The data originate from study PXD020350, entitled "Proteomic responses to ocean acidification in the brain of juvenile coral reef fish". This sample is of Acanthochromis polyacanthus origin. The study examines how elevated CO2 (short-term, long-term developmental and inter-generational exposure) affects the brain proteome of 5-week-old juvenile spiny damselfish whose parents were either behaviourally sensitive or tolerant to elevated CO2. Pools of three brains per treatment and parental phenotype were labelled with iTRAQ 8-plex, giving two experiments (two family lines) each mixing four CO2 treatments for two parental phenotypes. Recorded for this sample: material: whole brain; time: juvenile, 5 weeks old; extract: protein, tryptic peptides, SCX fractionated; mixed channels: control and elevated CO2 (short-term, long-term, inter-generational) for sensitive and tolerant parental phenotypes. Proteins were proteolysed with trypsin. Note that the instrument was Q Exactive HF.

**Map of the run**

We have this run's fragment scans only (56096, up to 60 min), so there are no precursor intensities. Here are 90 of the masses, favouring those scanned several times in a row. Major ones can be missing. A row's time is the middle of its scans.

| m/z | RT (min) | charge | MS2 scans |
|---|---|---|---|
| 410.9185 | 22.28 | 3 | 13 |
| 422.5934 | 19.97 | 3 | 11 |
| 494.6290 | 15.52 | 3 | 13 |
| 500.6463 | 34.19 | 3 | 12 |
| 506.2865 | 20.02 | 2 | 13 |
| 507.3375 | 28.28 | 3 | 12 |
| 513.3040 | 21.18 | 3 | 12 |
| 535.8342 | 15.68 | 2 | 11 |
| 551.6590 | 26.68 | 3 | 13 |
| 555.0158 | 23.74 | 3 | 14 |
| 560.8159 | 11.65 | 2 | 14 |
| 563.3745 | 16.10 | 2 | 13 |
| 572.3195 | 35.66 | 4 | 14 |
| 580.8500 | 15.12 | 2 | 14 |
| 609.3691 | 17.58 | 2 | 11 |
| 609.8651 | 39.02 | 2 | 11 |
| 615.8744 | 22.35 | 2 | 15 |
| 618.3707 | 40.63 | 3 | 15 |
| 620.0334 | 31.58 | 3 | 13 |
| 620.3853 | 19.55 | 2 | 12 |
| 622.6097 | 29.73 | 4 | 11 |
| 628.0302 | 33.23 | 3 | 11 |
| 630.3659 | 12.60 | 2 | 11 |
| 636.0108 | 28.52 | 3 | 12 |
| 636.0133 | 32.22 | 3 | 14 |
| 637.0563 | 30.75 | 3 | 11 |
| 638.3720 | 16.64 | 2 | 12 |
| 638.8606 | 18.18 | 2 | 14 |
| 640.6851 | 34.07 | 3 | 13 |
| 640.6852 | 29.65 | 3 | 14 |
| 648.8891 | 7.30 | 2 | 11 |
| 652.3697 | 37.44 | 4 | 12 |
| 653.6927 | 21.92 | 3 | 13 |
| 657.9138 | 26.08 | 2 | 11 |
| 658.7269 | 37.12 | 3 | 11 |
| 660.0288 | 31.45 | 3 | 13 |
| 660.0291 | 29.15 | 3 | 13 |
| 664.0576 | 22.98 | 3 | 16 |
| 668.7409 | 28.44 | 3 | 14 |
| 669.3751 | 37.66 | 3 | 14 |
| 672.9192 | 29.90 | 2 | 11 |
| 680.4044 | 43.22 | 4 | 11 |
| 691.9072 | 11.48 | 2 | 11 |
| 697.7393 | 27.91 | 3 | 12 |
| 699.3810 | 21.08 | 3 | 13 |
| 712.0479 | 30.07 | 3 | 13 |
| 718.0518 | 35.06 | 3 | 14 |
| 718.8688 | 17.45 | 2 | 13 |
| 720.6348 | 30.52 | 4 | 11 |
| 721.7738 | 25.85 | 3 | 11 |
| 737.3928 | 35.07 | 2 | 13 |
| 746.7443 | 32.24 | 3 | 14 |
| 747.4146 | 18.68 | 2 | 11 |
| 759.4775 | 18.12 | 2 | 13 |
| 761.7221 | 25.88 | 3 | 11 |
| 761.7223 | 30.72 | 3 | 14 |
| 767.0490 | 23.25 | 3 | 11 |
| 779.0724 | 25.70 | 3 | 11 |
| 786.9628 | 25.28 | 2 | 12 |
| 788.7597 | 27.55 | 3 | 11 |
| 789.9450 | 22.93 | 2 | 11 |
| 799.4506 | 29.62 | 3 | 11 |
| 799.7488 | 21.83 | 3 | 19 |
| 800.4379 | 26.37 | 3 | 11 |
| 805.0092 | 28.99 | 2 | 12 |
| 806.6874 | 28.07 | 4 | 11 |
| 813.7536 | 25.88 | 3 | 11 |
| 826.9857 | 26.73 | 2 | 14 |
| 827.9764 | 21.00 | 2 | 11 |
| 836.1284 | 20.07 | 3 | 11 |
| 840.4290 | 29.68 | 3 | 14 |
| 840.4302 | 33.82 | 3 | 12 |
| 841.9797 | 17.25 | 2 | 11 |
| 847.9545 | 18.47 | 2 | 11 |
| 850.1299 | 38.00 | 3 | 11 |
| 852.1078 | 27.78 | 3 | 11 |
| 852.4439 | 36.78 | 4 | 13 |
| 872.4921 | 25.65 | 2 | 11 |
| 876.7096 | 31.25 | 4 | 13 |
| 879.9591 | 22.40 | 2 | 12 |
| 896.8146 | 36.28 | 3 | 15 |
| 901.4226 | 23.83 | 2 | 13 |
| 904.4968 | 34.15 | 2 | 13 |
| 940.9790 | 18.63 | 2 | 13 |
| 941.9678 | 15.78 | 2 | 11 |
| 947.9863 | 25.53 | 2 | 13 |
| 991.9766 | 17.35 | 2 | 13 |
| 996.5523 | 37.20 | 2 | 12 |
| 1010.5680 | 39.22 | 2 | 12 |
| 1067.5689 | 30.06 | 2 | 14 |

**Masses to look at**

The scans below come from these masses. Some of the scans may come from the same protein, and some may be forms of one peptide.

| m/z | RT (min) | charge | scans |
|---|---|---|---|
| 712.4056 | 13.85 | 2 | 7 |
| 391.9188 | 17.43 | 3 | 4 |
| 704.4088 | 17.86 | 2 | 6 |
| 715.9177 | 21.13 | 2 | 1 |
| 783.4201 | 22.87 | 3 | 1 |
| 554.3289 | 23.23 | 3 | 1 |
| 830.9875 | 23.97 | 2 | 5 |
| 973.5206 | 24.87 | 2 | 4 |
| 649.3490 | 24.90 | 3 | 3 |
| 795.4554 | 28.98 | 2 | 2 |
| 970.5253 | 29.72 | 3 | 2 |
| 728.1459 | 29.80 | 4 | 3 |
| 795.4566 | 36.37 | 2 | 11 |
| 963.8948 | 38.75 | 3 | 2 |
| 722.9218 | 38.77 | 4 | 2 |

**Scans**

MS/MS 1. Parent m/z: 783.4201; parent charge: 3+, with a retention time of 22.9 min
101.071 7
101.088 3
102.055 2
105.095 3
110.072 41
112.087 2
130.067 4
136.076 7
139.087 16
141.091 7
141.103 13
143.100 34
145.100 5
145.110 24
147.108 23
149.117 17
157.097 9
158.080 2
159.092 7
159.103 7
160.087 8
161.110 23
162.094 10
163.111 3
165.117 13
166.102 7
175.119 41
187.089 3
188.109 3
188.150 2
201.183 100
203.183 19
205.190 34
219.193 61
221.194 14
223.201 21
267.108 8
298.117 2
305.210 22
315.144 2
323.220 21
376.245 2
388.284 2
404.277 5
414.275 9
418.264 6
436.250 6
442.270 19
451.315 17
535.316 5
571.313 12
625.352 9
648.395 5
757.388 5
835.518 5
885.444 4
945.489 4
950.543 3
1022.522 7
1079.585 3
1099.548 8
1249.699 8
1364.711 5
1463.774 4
Call: [iTRAQ8plex]-HEWQVN[Deamidated]GLEDLK[iTRAQ8plex]DR, 99%
Protein: Cofilin 1 (A0A3Q1EH62)
Peak labels: 175.12: y1+ | 110.07: imm. H | 305.21: tag ion | 442.27: b1+ | 571.31: b2+ | 414.28: a1+ | 625.35: y8++ | 1249.70: y8+ | 1099.55: b6+ | 101.07: imm. Q | 159.09: imm. W | 418.26: y4++ | 835.52: y4+ | 757.39: b3+ | 1364.71: y9+ | 945.49: y13-NH3++ | 885.44: b4+ | 1463.77: y10+ | 950.54: y5+ | 1079.59: y6+ | 112.09: imm. R-NH3 | 102.06: imm. E

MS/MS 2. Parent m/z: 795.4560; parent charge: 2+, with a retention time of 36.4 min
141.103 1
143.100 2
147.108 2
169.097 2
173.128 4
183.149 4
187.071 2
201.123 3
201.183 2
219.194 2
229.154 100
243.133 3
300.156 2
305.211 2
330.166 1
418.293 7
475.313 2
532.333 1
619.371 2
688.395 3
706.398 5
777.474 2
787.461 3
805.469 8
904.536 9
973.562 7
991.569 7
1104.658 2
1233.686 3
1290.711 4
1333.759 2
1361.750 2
Call: [iTRAQ8plex]-LGGSSVVSLEGAPI, 99%
Protein: Cofilin 1 (A0A3Q1EH62)
Peak labels: 229.15: y2+ | 904.54: b7+ | 805.47: b6+ | 418.29: b1+ | 991.57: b8+ | 973.56: b8-H2O+ | 706.40: b5+ | 173.13: int SL-CO | 1290.71: b11+ | 201.12: int SL | 688.40: b5-H2O+ | 787.46: b6-H2O+ | 1233.69: b10+ | 243.13: int LE | 169.10: int AP | 305.21: tag ion | 1333.76: a12+ | 777.47: a6+ | 1361.75: b12+ | 300.16: int LEG | 475.31: b2+ | 619.37: b4+ | 1104.66: b9+ | 187.07: int EG | 532.33: b3+ | 330.17: int SLE | 141.10: int AP-CO

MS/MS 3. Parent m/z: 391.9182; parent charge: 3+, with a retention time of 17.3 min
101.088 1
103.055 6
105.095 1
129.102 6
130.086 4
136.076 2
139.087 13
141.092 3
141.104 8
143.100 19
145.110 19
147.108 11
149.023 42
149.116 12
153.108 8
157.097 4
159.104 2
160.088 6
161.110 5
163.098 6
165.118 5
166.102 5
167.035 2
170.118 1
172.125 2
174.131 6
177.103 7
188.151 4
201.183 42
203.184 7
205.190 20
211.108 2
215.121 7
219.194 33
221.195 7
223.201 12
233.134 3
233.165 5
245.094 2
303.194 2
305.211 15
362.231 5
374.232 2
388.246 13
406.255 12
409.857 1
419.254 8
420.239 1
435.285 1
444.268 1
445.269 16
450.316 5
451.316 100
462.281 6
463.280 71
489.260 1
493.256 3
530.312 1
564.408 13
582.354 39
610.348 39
Call: no confident match

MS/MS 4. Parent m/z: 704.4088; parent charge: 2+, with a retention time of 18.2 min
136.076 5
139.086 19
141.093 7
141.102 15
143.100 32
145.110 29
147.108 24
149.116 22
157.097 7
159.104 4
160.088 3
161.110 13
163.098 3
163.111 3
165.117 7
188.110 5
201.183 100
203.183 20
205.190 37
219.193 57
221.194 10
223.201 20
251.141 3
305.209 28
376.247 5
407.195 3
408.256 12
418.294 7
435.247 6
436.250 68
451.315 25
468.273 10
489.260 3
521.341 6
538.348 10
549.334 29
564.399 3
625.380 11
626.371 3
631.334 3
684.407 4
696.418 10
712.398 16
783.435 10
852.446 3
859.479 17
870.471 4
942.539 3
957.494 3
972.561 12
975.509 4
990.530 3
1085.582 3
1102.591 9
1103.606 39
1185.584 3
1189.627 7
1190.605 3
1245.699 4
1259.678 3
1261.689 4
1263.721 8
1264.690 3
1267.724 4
Call: [iTRAQ8plex]-MIYASSK[iTRAQ8plex], 99%
Protein: Cofilin 1 (A0A3Q1EH62)
Peak labels: 436.25: b1+ | 549.33: b2+ | 305.21: tag ion | 451.32: y1+ | 859.48: y5+ | 712.40: b3+ | 972.56: y6+ | 408.26: a1+ | 625.38: y3+ | 696.42: y4+ | 538.35: y2+ | 783.44: b4+ | 521.34: a2+ | 136.08: imm. Y | 684.41: a3+ | 870.47: b5+ | 957.49: b6+ | 852.45: b5-H2O+

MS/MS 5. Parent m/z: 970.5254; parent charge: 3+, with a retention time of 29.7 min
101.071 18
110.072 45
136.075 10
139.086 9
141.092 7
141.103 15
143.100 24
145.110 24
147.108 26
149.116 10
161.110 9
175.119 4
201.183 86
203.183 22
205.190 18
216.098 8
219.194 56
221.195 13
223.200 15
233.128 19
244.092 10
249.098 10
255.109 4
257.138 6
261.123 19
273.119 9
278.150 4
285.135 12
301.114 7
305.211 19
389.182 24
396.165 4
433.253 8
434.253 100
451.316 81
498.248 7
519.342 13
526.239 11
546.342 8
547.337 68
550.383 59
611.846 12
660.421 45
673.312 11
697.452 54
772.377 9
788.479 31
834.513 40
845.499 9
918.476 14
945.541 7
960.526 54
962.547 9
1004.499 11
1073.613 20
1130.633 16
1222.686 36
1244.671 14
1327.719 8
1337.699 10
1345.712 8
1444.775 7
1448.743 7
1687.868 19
Call: [iTRAQ8plex]-EILQGDLGNTVQDPYQHFVK[iTRAQ8plex], 99%
Protein: Cofilin 1 (A0A3Q1EH62)
Peak labels: 434.25: b1+ | 451.32: y1+ | 547.34: b2+ | 550.38: y2+ | 697.45: y3+ | 960.53: b6+ | 110.07: imm. H | 660.42: b3+ | 834.51: y4+ | 1222.69: y7+ | 788.48: b4+ | 389.18: int PYQ | 1073.61: b7+ | 233.13: int PY-CO | 261.12: int PY | 305.21: tag ion | 1687.87: b13+ | 101.07: imm. Q | 1130.63: b8+ | 1244.67: b9+ | 519.34: a2+ | 611.85: y7++ | 285.14: int HF | 526.24: int PYQH | 136.08: imm. Y | 244.09: int QD | 1337.70: y8+ | 772.38: int PYQHFV | 845.50: b5+ | 273.12: int GNT | 1327.72: b10-H2O+ | 1345.71: b10+ | 216.10: int NT | 1448.74: y9-NH3+ | 301.11: int QGD | 945.54: y5-NH3+ | 1444.78: b11+ | 257.14: int HF-CO | 255.11: int GNT-H2O

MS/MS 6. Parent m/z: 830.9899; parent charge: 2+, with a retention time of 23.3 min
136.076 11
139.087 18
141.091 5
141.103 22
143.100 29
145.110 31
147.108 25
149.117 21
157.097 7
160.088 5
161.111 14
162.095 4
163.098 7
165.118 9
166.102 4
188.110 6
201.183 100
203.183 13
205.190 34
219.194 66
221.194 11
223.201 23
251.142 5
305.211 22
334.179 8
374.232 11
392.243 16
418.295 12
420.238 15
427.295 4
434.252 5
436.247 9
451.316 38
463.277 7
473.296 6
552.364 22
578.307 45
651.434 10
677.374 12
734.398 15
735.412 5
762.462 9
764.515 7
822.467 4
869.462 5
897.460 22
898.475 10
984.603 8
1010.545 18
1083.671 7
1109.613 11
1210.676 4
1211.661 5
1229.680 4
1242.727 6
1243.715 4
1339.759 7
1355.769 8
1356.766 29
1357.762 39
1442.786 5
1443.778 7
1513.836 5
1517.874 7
Call: [iTRAQ8plex]-SADVGYLVTK[iTRAQ8plex], 99%
Protein: Cadherin domain-containing protein (A0A3Q1GJD7)
Peak labels: 578.31: b3+ | 451.32: y1+ | 552.36: y2+ | 305.21: tag ion | 897.46: b6+ | 1010.55: b7+ | 392.24: b1+ | 734.40: b5+ | 677.37: b4+ | 136.08: imm. Y | 1109.61: b8+ | 651.43: y3+ | 984.60: y6+ | 1083.67: y7+ | 463.28: b2+ | 764.52: y4+ | 869.46: a6+ | 822.47: prec-NH3++

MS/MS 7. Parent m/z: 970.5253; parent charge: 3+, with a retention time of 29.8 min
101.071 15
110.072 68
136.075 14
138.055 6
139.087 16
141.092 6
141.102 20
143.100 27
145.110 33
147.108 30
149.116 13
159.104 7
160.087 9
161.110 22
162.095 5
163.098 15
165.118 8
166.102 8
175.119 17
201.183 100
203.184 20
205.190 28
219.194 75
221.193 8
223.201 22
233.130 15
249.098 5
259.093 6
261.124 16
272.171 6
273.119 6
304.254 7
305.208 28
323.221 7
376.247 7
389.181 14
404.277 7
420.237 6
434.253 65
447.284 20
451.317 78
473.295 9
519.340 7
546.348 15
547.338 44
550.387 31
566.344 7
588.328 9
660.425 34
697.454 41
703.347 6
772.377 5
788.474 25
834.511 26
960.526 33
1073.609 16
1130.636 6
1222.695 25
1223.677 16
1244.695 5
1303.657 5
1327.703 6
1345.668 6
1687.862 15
The same precursor as scan 5 and at about the same time. The peaks in common include scan 5's b8+, b9+, b13+, y1+, y2+, y3+, y4+ and y7+.
Call: [iTRAQ8plex]-EILQGDLGNTVQDPYQHFVK[iTRAQ8plex], 99%
Protein: Cofilin 1 (A0A3Q1EH62)
Peak labels: 451.32: y1+ | 110.07: imm. H | 434.25: b1+ | 547.34: b2+ | 697.45: y3+ | 660.43: b3+ | 960.53: b6+ | 550.39: y2+ | 834.51: y4+ | 1222.70: y7+ | 788.47: b4+ | 1073.61: b7+ | 261.12: int PY | 1687.86: b13+ | 101.07: imm. Q | 233.13: int PY-CO | 389.18: int PYQ | 136.08: imm. Y | 519.34: a2+ | 273.12: int GNT | 1130.64: b8+ | 1327.70: b10-H2O+ | 772.38: int PYQHFV | 1244.70: b9+

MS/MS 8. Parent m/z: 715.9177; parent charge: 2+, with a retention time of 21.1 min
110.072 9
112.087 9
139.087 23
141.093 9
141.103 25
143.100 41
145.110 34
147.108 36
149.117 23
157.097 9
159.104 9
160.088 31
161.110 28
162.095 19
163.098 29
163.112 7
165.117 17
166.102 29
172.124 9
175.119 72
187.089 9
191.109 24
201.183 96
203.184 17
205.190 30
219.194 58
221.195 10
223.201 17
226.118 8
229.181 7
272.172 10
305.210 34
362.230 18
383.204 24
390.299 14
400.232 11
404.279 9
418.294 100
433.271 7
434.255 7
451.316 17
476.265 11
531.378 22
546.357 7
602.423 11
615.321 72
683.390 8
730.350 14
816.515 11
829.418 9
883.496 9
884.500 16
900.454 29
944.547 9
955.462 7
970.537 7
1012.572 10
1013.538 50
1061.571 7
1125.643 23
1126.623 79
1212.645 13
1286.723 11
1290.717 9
Call: [iTRAQ8plex]-LIAVDGGTPQR, 99%
Protein: Cadherin domain-containing protein (A0A3Q1GJD7)
Peak labels: 418.29: b1+ | 615.32: y6+ | 175.12: y1+ | 1013.54: y10+ | 305.21: tag ion | 900.45: y9+ | 383.20: y3-NH3+ | 531.38: b2+ | 730.35: y7+ | 390.30: a1+ | 816.52: b5+ | 400.23: y3+ | 602.42: b3+ | 112.09: imm. R-NH3 | 829.42: y8+

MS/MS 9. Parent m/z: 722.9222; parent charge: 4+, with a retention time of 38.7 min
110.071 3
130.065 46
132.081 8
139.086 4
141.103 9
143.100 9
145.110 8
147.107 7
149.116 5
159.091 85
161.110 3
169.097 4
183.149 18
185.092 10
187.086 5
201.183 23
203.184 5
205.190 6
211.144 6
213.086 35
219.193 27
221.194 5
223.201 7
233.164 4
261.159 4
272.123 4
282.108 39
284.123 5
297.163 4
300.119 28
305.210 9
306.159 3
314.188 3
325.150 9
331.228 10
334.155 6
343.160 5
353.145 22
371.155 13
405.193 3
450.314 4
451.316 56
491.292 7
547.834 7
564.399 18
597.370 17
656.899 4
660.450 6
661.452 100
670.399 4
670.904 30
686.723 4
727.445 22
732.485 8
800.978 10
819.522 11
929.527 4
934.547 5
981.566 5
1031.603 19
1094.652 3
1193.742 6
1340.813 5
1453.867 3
Call: [iTRAQ8plex]-K[iTRAQ8plex]EDLVFIFWAPDSAPLK[iTRAQ8plex], 99%
Protein: Cofilin 1 (A0A3Q1EH62)
Peak labels: 661.45: y3+ | 159.09: imm. W | 451.32: y1+ | 282.11: int PDS-H2O | 213.09: int PD | 670.90: b6++ | 300.12: int PDS | 727.45: b7++ | 1031.60: y7+ | 183.15: int PL-CO | 564.40: y2+ | 597.37: b5++ | 371.16: int APDS | 819.52: y5+ | 185.09: int PD-CO | 800.98: b8++ | 331.23: y3++ | 141.10: int AP-CO | 305.21: tag ion | 732.49: y4+ | 491.29: b3++ | 547.83: b4++ | 1193.74: b5+ | 211.14: int PL | 334.16: int FW | 934.55: y6+ | 1340.81: b6+ | 284.12: int APD | 981.57: b3+ | 233.16: int FI-CO | 261.16: int FI | 929.53: b10++ | 169.10: int AP | 306.16: int FW-CO | 1094.65: b4+ | 405.19: int FWA | 1453.87: b7+

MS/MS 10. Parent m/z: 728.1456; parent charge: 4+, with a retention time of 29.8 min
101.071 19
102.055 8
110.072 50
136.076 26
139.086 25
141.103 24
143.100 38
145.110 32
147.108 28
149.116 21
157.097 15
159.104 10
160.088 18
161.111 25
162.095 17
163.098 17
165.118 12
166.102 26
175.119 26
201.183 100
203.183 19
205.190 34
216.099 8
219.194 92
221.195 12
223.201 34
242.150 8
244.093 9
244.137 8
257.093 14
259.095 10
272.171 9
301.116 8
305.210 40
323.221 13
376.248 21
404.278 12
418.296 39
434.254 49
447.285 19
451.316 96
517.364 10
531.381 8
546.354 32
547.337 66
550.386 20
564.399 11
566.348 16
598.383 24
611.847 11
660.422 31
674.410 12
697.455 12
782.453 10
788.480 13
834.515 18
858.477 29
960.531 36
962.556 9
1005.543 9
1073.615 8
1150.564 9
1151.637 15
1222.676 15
Same neutral mass as scan 7, in a different charge state and at about the same time. Recurring here: that scan's b4+, b6+, b7+, y1+, y2+, y3+, y4+ and y7+.
Call: [iTRAQ8plex]-EILQGDLGNTVQDPYQHFVK[iTRAQ8plex], 99%
Protein: Cofilin 1 (A0A3Q1EH62)
Peak labels: 451.32: y1+ | 547.34: b2+ | 110.07: imm. H | 434.25: b1+ | 305.21: tag ion | 960.53: b6+ | 660.42: b3+ | 136.08: imm. Y | 550.39: y2+ | 101.07: imm. Q | 834.52: y4+ | 1222.68: y7+ | 788.48: b4+ | 697.46: y3+ | 611.85: y7++ | 1073.62: b7+ | 102.06: imm. E

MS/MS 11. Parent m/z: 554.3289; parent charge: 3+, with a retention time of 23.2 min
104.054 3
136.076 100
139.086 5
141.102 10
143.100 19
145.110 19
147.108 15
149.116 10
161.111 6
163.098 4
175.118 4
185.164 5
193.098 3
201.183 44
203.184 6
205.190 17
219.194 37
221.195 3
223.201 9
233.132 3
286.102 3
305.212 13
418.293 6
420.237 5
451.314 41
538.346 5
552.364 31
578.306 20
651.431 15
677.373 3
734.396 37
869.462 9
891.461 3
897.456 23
The same neutral mass as scan 6, at another charge and at about the same time. Shared peaks include scan 6's b3+, b4+, b5+, b6+, y1+, y2+ and y3+.
Call: [iTRAQ8plex]-SADVGYLVTK[iTRAQ8plex], 99%
Protein: Cadherin domain-containing protein (A0A3Q1GJD7)
Peak labels: 136.08: imm. Y | 451.31: y1+ | 734.40: b5+ | 552.36: y2+ | 897.46: b6+ | 578.31: b3+ | 651.43: y3+ | 305.21: tag ion | 869.46: a6+ | 677.37: b4+

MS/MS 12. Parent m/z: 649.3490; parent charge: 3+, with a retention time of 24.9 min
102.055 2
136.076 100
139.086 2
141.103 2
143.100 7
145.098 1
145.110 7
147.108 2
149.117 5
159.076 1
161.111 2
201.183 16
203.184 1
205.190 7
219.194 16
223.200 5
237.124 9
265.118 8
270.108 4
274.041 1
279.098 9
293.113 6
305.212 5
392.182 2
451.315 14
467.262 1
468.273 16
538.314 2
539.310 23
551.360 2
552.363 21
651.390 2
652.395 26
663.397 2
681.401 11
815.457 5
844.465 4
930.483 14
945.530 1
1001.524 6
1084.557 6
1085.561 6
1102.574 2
Call: [iTRAQ8plex]-YALYDATYETK[iTRAQ8plex], 99%
Protein: Cofilin 1 (A0A3Q1EH62)
Peak labels: 136.08: imm. Y | 652.40: b3+ | 539.31: b2+ | 552.36: y2+ | 468.27: b1+ | 451.32: y1+ | 930.48: b5+ | 681.40: y3+ | 279.10: int YD | 237.12: int TY-CO | 265.12: int TY | 1001.52: b6+ | 293.11: int YE | 1085.56: b7-H2O+ iso1 | 1084.56: b7-H2O+ | 815.46: b4+ | 305.21: tag ion | 844.47: y4+ | 663.40: y3-H2O+ | 392.18: int LYD | 1102.57: b7+ | 102.06: imm. E

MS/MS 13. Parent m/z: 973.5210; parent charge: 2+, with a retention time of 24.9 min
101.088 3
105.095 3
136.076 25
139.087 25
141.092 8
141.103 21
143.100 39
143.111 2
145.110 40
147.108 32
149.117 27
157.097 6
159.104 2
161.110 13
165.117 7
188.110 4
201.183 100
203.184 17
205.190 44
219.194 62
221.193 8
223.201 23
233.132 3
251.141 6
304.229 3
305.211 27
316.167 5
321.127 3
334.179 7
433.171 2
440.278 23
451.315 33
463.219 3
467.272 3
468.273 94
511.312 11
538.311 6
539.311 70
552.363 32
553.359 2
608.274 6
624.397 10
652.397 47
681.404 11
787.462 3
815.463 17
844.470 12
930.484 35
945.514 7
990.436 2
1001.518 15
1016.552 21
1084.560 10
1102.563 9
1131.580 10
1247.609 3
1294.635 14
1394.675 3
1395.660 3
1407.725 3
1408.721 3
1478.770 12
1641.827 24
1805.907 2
Same neutral mass as scan 12, at another charge and at about the same time. Shared peaks include scan 12's b4+, b5+, b6+, b7+, y1+, y2+, y3+ and y4+.
Call: [iTRAQ8plex]-YALYDATYETK[iTRAQ8plex], 99%
Protein: Cofilin 1 (A0A3Q1EH62)
Peak labels: 468.27: b1+ | 539.31: b2+ | 652.40: b3+ | 930.48: b5+ | 451.32: y1+ | 552.36: y2+ | 305.21: tag ion | 136.08: imm. Y | 440.28: a1+ | 1016.55: y6+ | 815.46: b4+ | 1001.52: b6+ | 1294.64: y8+ | 844.47: y4+ | 1478.77: y10+ | 511.31: a2+ | 681.40: y3+ | 1131.58: y7+ | 1084.56: b7-H2O+ | 624.40: a3+ | 1102.56: b7+ | 945.51: y5+ | 1247.61: b8-H2O+ | 1394.68: b9+ | 1408.72: y9+ iso1 | 787.46: a4+ | 1407.73: y9+ | 463.22: int ALYD

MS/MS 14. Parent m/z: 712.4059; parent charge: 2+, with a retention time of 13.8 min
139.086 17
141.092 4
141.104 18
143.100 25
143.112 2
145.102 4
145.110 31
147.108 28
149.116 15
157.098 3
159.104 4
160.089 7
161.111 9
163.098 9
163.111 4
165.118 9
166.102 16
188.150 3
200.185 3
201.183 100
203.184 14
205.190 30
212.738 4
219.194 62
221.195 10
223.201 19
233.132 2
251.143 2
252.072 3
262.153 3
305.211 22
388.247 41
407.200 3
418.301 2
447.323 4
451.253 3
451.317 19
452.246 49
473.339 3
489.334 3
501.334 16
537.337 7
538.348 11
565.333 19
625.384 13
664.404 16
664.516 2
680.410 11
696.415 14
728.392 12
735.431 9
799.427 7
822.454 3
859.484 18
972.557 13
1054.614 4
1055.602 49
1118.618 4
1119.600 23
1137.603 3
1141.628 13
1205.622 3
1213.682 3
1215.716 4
Relative to scan 4, this peptide measures about 15.99 Da heavier. The peaks in common include scan 4's y1+, y2+, y3+, y4+, y5+ and y6+. Shifted by that mass: scan 4's b1+ to 452.25, b2+ to 565.33, b3+ to 728.39, b4+ to 799.43.
Call: [iTRAQ8plex]-M[Oxidation]IYASSK[iTRAQ8plex], 99%
Protein: Cofilin 1 (A0A3Q1EH62)
Peak labels: 452.25: b1+ | 305.21: tag ion | 565.33: b2+ | 451.32: y1+ | 859.48: y5+ | 501.33: b2-CH4SO+ | 696.42: y4+ | 625.38: y3+ | 972.56: y6+ | 728.39: b3+ | 680.41: prec-CH4SO++ | 538.35: y2+ | 735.43: b4-CH4SO+ | 799.43: b4+ | 537.34: a2+

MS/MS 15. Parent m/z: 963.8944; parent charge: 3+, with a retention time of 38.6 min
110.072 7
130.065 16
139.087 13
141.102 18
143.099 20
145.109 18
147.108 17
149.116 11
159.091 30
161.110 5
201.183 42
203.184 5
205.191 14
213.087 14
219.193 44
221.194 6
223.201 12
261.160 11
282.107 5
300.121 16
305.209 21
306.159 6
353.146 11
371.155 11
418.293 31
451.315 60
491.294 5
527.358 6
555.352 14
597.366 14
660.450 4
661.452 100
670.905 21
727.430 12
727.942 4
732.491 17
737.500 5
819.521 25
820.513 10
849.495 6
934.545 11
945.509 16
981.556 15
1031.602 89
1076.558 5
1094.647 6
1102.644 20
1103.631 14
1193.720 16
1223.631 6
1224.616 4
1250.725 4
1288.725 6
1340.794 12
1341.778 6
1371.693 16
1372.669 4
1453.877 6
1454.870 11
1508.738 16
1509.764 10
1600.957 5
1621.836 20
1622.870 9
Call: [iTRAQ8plex]-K[iTRAQ8plex]EDLVFIFWAPDSAPLK[iTRAQ8plex] via the M+1 peak, 99%
Protein: Cofilin 1 (A0A3Q1EH62)
Peak labels: 661.45: y3+ | 1031.60: y7+ | 451.32: y1+ | 159.09: imm. W | 819.52: y5+ | 305.21: tag ion | 670.91: b6++ | 1102.64: y8+ | 732.49: y4+ | 1193.72: b5+ | 300.12: int PDS | 213.09: int PD | 597.37: b5++ | 1340.79: b6+ | 934.55: y6+ | 1454.87: b7+ iso1 | 371.16: int APDS | 261.16: int FI | 1094.65: b4+ | 1288.73: y9+ | 1453.88: b7+ | 1600.96: b8+ | 491.29: b3++ | 737.50: b1+ | 282.11: int PDS-H2O

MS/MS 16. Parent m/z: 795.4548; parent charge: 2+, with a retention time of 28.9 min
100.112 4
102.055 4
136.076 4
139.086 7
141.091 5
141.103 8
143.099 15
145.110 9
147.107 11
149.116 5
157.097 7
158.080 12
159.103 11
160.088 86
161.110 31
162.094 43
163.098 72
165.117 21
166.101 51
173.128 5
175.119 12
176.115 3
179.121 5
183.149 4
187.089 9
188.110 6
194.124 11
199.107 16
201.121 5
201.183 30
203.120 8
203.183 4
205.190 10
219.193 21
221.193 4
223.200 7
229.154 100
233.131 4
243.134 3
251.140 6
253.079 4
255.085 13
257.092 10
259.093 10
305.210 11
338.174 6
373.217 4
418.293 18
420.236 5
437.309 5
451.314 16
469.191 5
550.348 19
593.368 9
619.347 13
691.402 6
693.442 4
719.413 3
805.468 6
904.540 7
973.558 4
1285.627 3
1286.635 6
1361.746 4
Same precursor as scan 2, but 7 min earlier. The peaks in common include scan 2's b1+, b6+, b7+, b12+ and y2+.
Call: [iTRAQ8plex]-LGGSSVVSLEGAPI, 90%
Protein: Cofilin 1 (A0A3Q1EH62)
Peak labels: 229.15: y2+ | 418.29: b1+ | 305.21: tag ion | 904.54: b7+ | 805.47: b6+ | 973.56: b8-H2O+ | 1361.75: b12+ | 102.06: imm. E

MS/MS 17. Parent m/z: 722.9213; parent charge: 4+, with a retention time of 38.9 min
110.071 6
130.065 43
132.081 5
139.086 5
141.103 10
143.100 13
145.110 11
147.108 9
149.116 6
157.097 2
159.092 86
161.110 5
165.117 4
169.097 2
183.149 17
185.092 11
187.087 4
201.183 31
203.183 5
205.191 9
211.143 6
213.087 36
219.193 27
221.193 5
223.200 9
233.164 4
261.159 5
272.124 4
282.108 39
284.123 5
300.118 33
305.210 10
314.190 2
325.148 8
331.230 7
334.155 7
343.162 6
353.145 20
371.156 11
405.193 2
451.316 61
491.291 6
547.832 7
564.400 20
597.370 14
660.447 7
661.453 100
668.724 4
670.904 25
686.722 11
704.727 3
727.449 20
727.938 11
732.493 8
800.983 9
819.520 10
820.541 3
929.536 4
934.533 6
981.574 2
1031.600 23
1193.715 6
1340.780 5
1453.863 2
The same precursor as scan 9 and at about the same time. Shared peaks include scan 9's y1+, y2+, y3+, y3++, y4+, y5+, y6+ and y7+.
Call: [iTRAQ8plex]-K[iTRAQ8plex]EDLVFIFWAPDSAPLK[iTRAQ8plex], 99%
Protein: Cofilin 1 (A0A3Q1EH62)
Peak labels: 661.45: y3+ | 159.09: imm. W | 451.32: y1+ | 282.11: int PDS-H2O | 213.09: int PD | 300.12: int PDS | 670.90: b6++ | 1031.60: y7+ | 564.40: y2+ | 727.45: b7++ | 183.15: int PL-CO | 597.37: b5++ | 371.16: int APDS | 185.09: int PD-CO | 305.21: tag ion | 141.10: int AP-CO | 819.52: y5+ | 800.98: b8++ | 732.49: y4+ | 331.23: y3++ | 547.83: b4++ | 334.16: int FW | 211.14: int PL | 1193.72: b5+ | 934.53: y6+ | 491.29: b3++ | 261.16: int FI | 1340.78: b6+ | 284.12: int APD | 929.54: b10++ | 233.16: int FI-CO | 1453.86: b7+ | 981.57: b3+ | 405.19: int FWA | 169.10: int AP

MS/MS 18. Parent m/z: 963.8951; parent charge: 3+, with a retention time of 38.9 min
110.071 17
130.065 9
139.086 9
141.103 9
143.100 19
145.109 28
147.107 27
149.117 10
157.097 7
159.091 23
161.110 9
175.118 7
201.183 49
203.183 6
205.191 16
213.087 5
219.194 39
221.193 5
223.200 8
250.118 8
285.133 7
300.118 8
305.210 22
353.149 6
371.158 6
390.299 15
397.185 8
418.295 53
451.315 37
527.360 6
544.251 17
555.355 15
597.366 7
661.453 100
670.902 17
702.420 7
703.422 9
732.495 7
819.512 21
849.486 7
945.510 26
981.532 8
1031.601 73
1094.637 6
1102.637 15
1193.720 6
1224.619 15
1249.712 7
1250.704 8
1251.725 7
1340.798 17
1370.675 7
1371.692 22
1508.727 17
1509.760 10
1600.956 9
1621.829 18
Call: [iTRAQ8plex]-K[iTRAQ8plex]EDLVFIFWAPDSAPLK[iTRAQ8plex] via the M+1 peak, 99%
Protein: Cofilin 1 (A0A3Q1EH62)
Peak labels: 661.45: y3+ | 1031.60: y7+ | 451.32: y1+ | 159.09: imm. W | 305.21: tag ion | 819.51: y5+ | 1340.80: b6+ | 670.90: b6++ | 1102.64: y8+ | 1600.96: b8+ | 300.12: int PDS | 597.37: b5++ | 732.50: y4+ | 1193.72: b5+ | 371.16: int APDS

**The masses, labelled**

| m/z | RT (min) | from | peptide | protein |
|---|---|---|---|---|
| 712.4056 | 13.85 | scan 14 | [iTRAQ8plex]-M[Oxidation]IYASSK[iTRAQ8plex] | Cofilin 1 (A0A3Q1EH62) |
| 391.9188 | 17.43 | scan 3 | not assigned | - |
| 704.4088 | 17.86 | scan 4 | [iTRAQ8plex]-MIYASSK[iTRAQ8plex] | Cofilin 1 (A0A3Q1EH62) |
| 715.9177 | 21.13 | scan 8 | [iTRAQ8plex]-LIAVDGGTPQR | Cadherin domain-containing protein (A0A3Q1GJD7) |
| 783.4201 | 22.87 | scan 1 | [iTRAQ8plex]-HEWQVN[Deamidated]GLEDLK[iTRAQ8plex]DR | Cofilin 1 (A0A3Q1EH62) |
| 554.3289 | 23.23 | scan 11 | [iTRAQ8plex]-SADVGYLVTK[iTRAQ8plex] | Cadherin domain-containing protein (A0A3Q1GJD7) |
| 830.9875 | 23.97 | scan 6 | [iTRAQ8plex]-SADVGYLVTK[iTRAQ8plex] | Cadherin domain-containing protein (A0A3Q1GJD7) |
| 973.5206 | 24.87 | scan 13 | [iTRAQ8plex]-YALYDATYETK[iTRAQ8plex] | Cofilin 1 (A0A3Q1EH62) |
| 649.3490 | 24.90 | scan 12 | [iTRAQ8plex]-YALYDATYETK[iTRAQ8plex] | Cofilin 1 (A0A3Q1EH62) |
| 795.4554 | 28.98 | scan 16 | [iTRAQ8plex]-LGGSSVVSLEGAPI | Cofilin 1 (A0A3Q1EH62) |
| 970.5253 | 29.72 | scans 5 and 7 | [iTRAQ8plex]-EILQGDLGNTVQDPYQHFVK[iTRAQ8plex] | Cofilin 1 (A0A3Q1EH62) |
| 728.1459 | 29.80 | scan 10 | [iTRAQ8plex]-EILQGDLGNTVQDPYQHFVK[iTRAQ8plex] | Cofilin 1 (A0A3Q1EH62) |
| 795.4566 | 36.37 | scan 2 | [iTRAQ8plex]-LGGSSVVSLEGAPI | Cofilin 1 (A0A3Q1EH62) |
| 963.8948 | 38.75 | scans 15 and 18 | [iTRAQ8plex]-K[iTRAQ8plex]EDLVFIFWAPDSAPLK[iTRAQ8plex] via the M+1 peak | Cofilin 1 (A0A3Q1EH62) |
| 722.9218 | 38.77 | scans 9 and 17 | [iTRAQ8plex]-K[iTRAQ8plex]EDLVFIFWAPDSAPLK[iTRAQ8plex] | Cofilin 1 (A0A3Q1EH62) |

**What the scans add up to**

- Scans 1, 2, 4, 5, 7, 9, 10, 12, 13, 14, 15, 16, 17 and 18: 6 peptides of Cofilin 1 (A0A3Q1EH62). These scans cover residues 60-79, 88-98, 102-118, 121-127, 139-152 and 159-172 of its 172 residues.
- Scans 6, 8 and 11: 2 peptides of Cadherin domain-containing protein (A0A3Q1GJD7). These scans cover residues 193-203 and 561-570 of its 814 residues.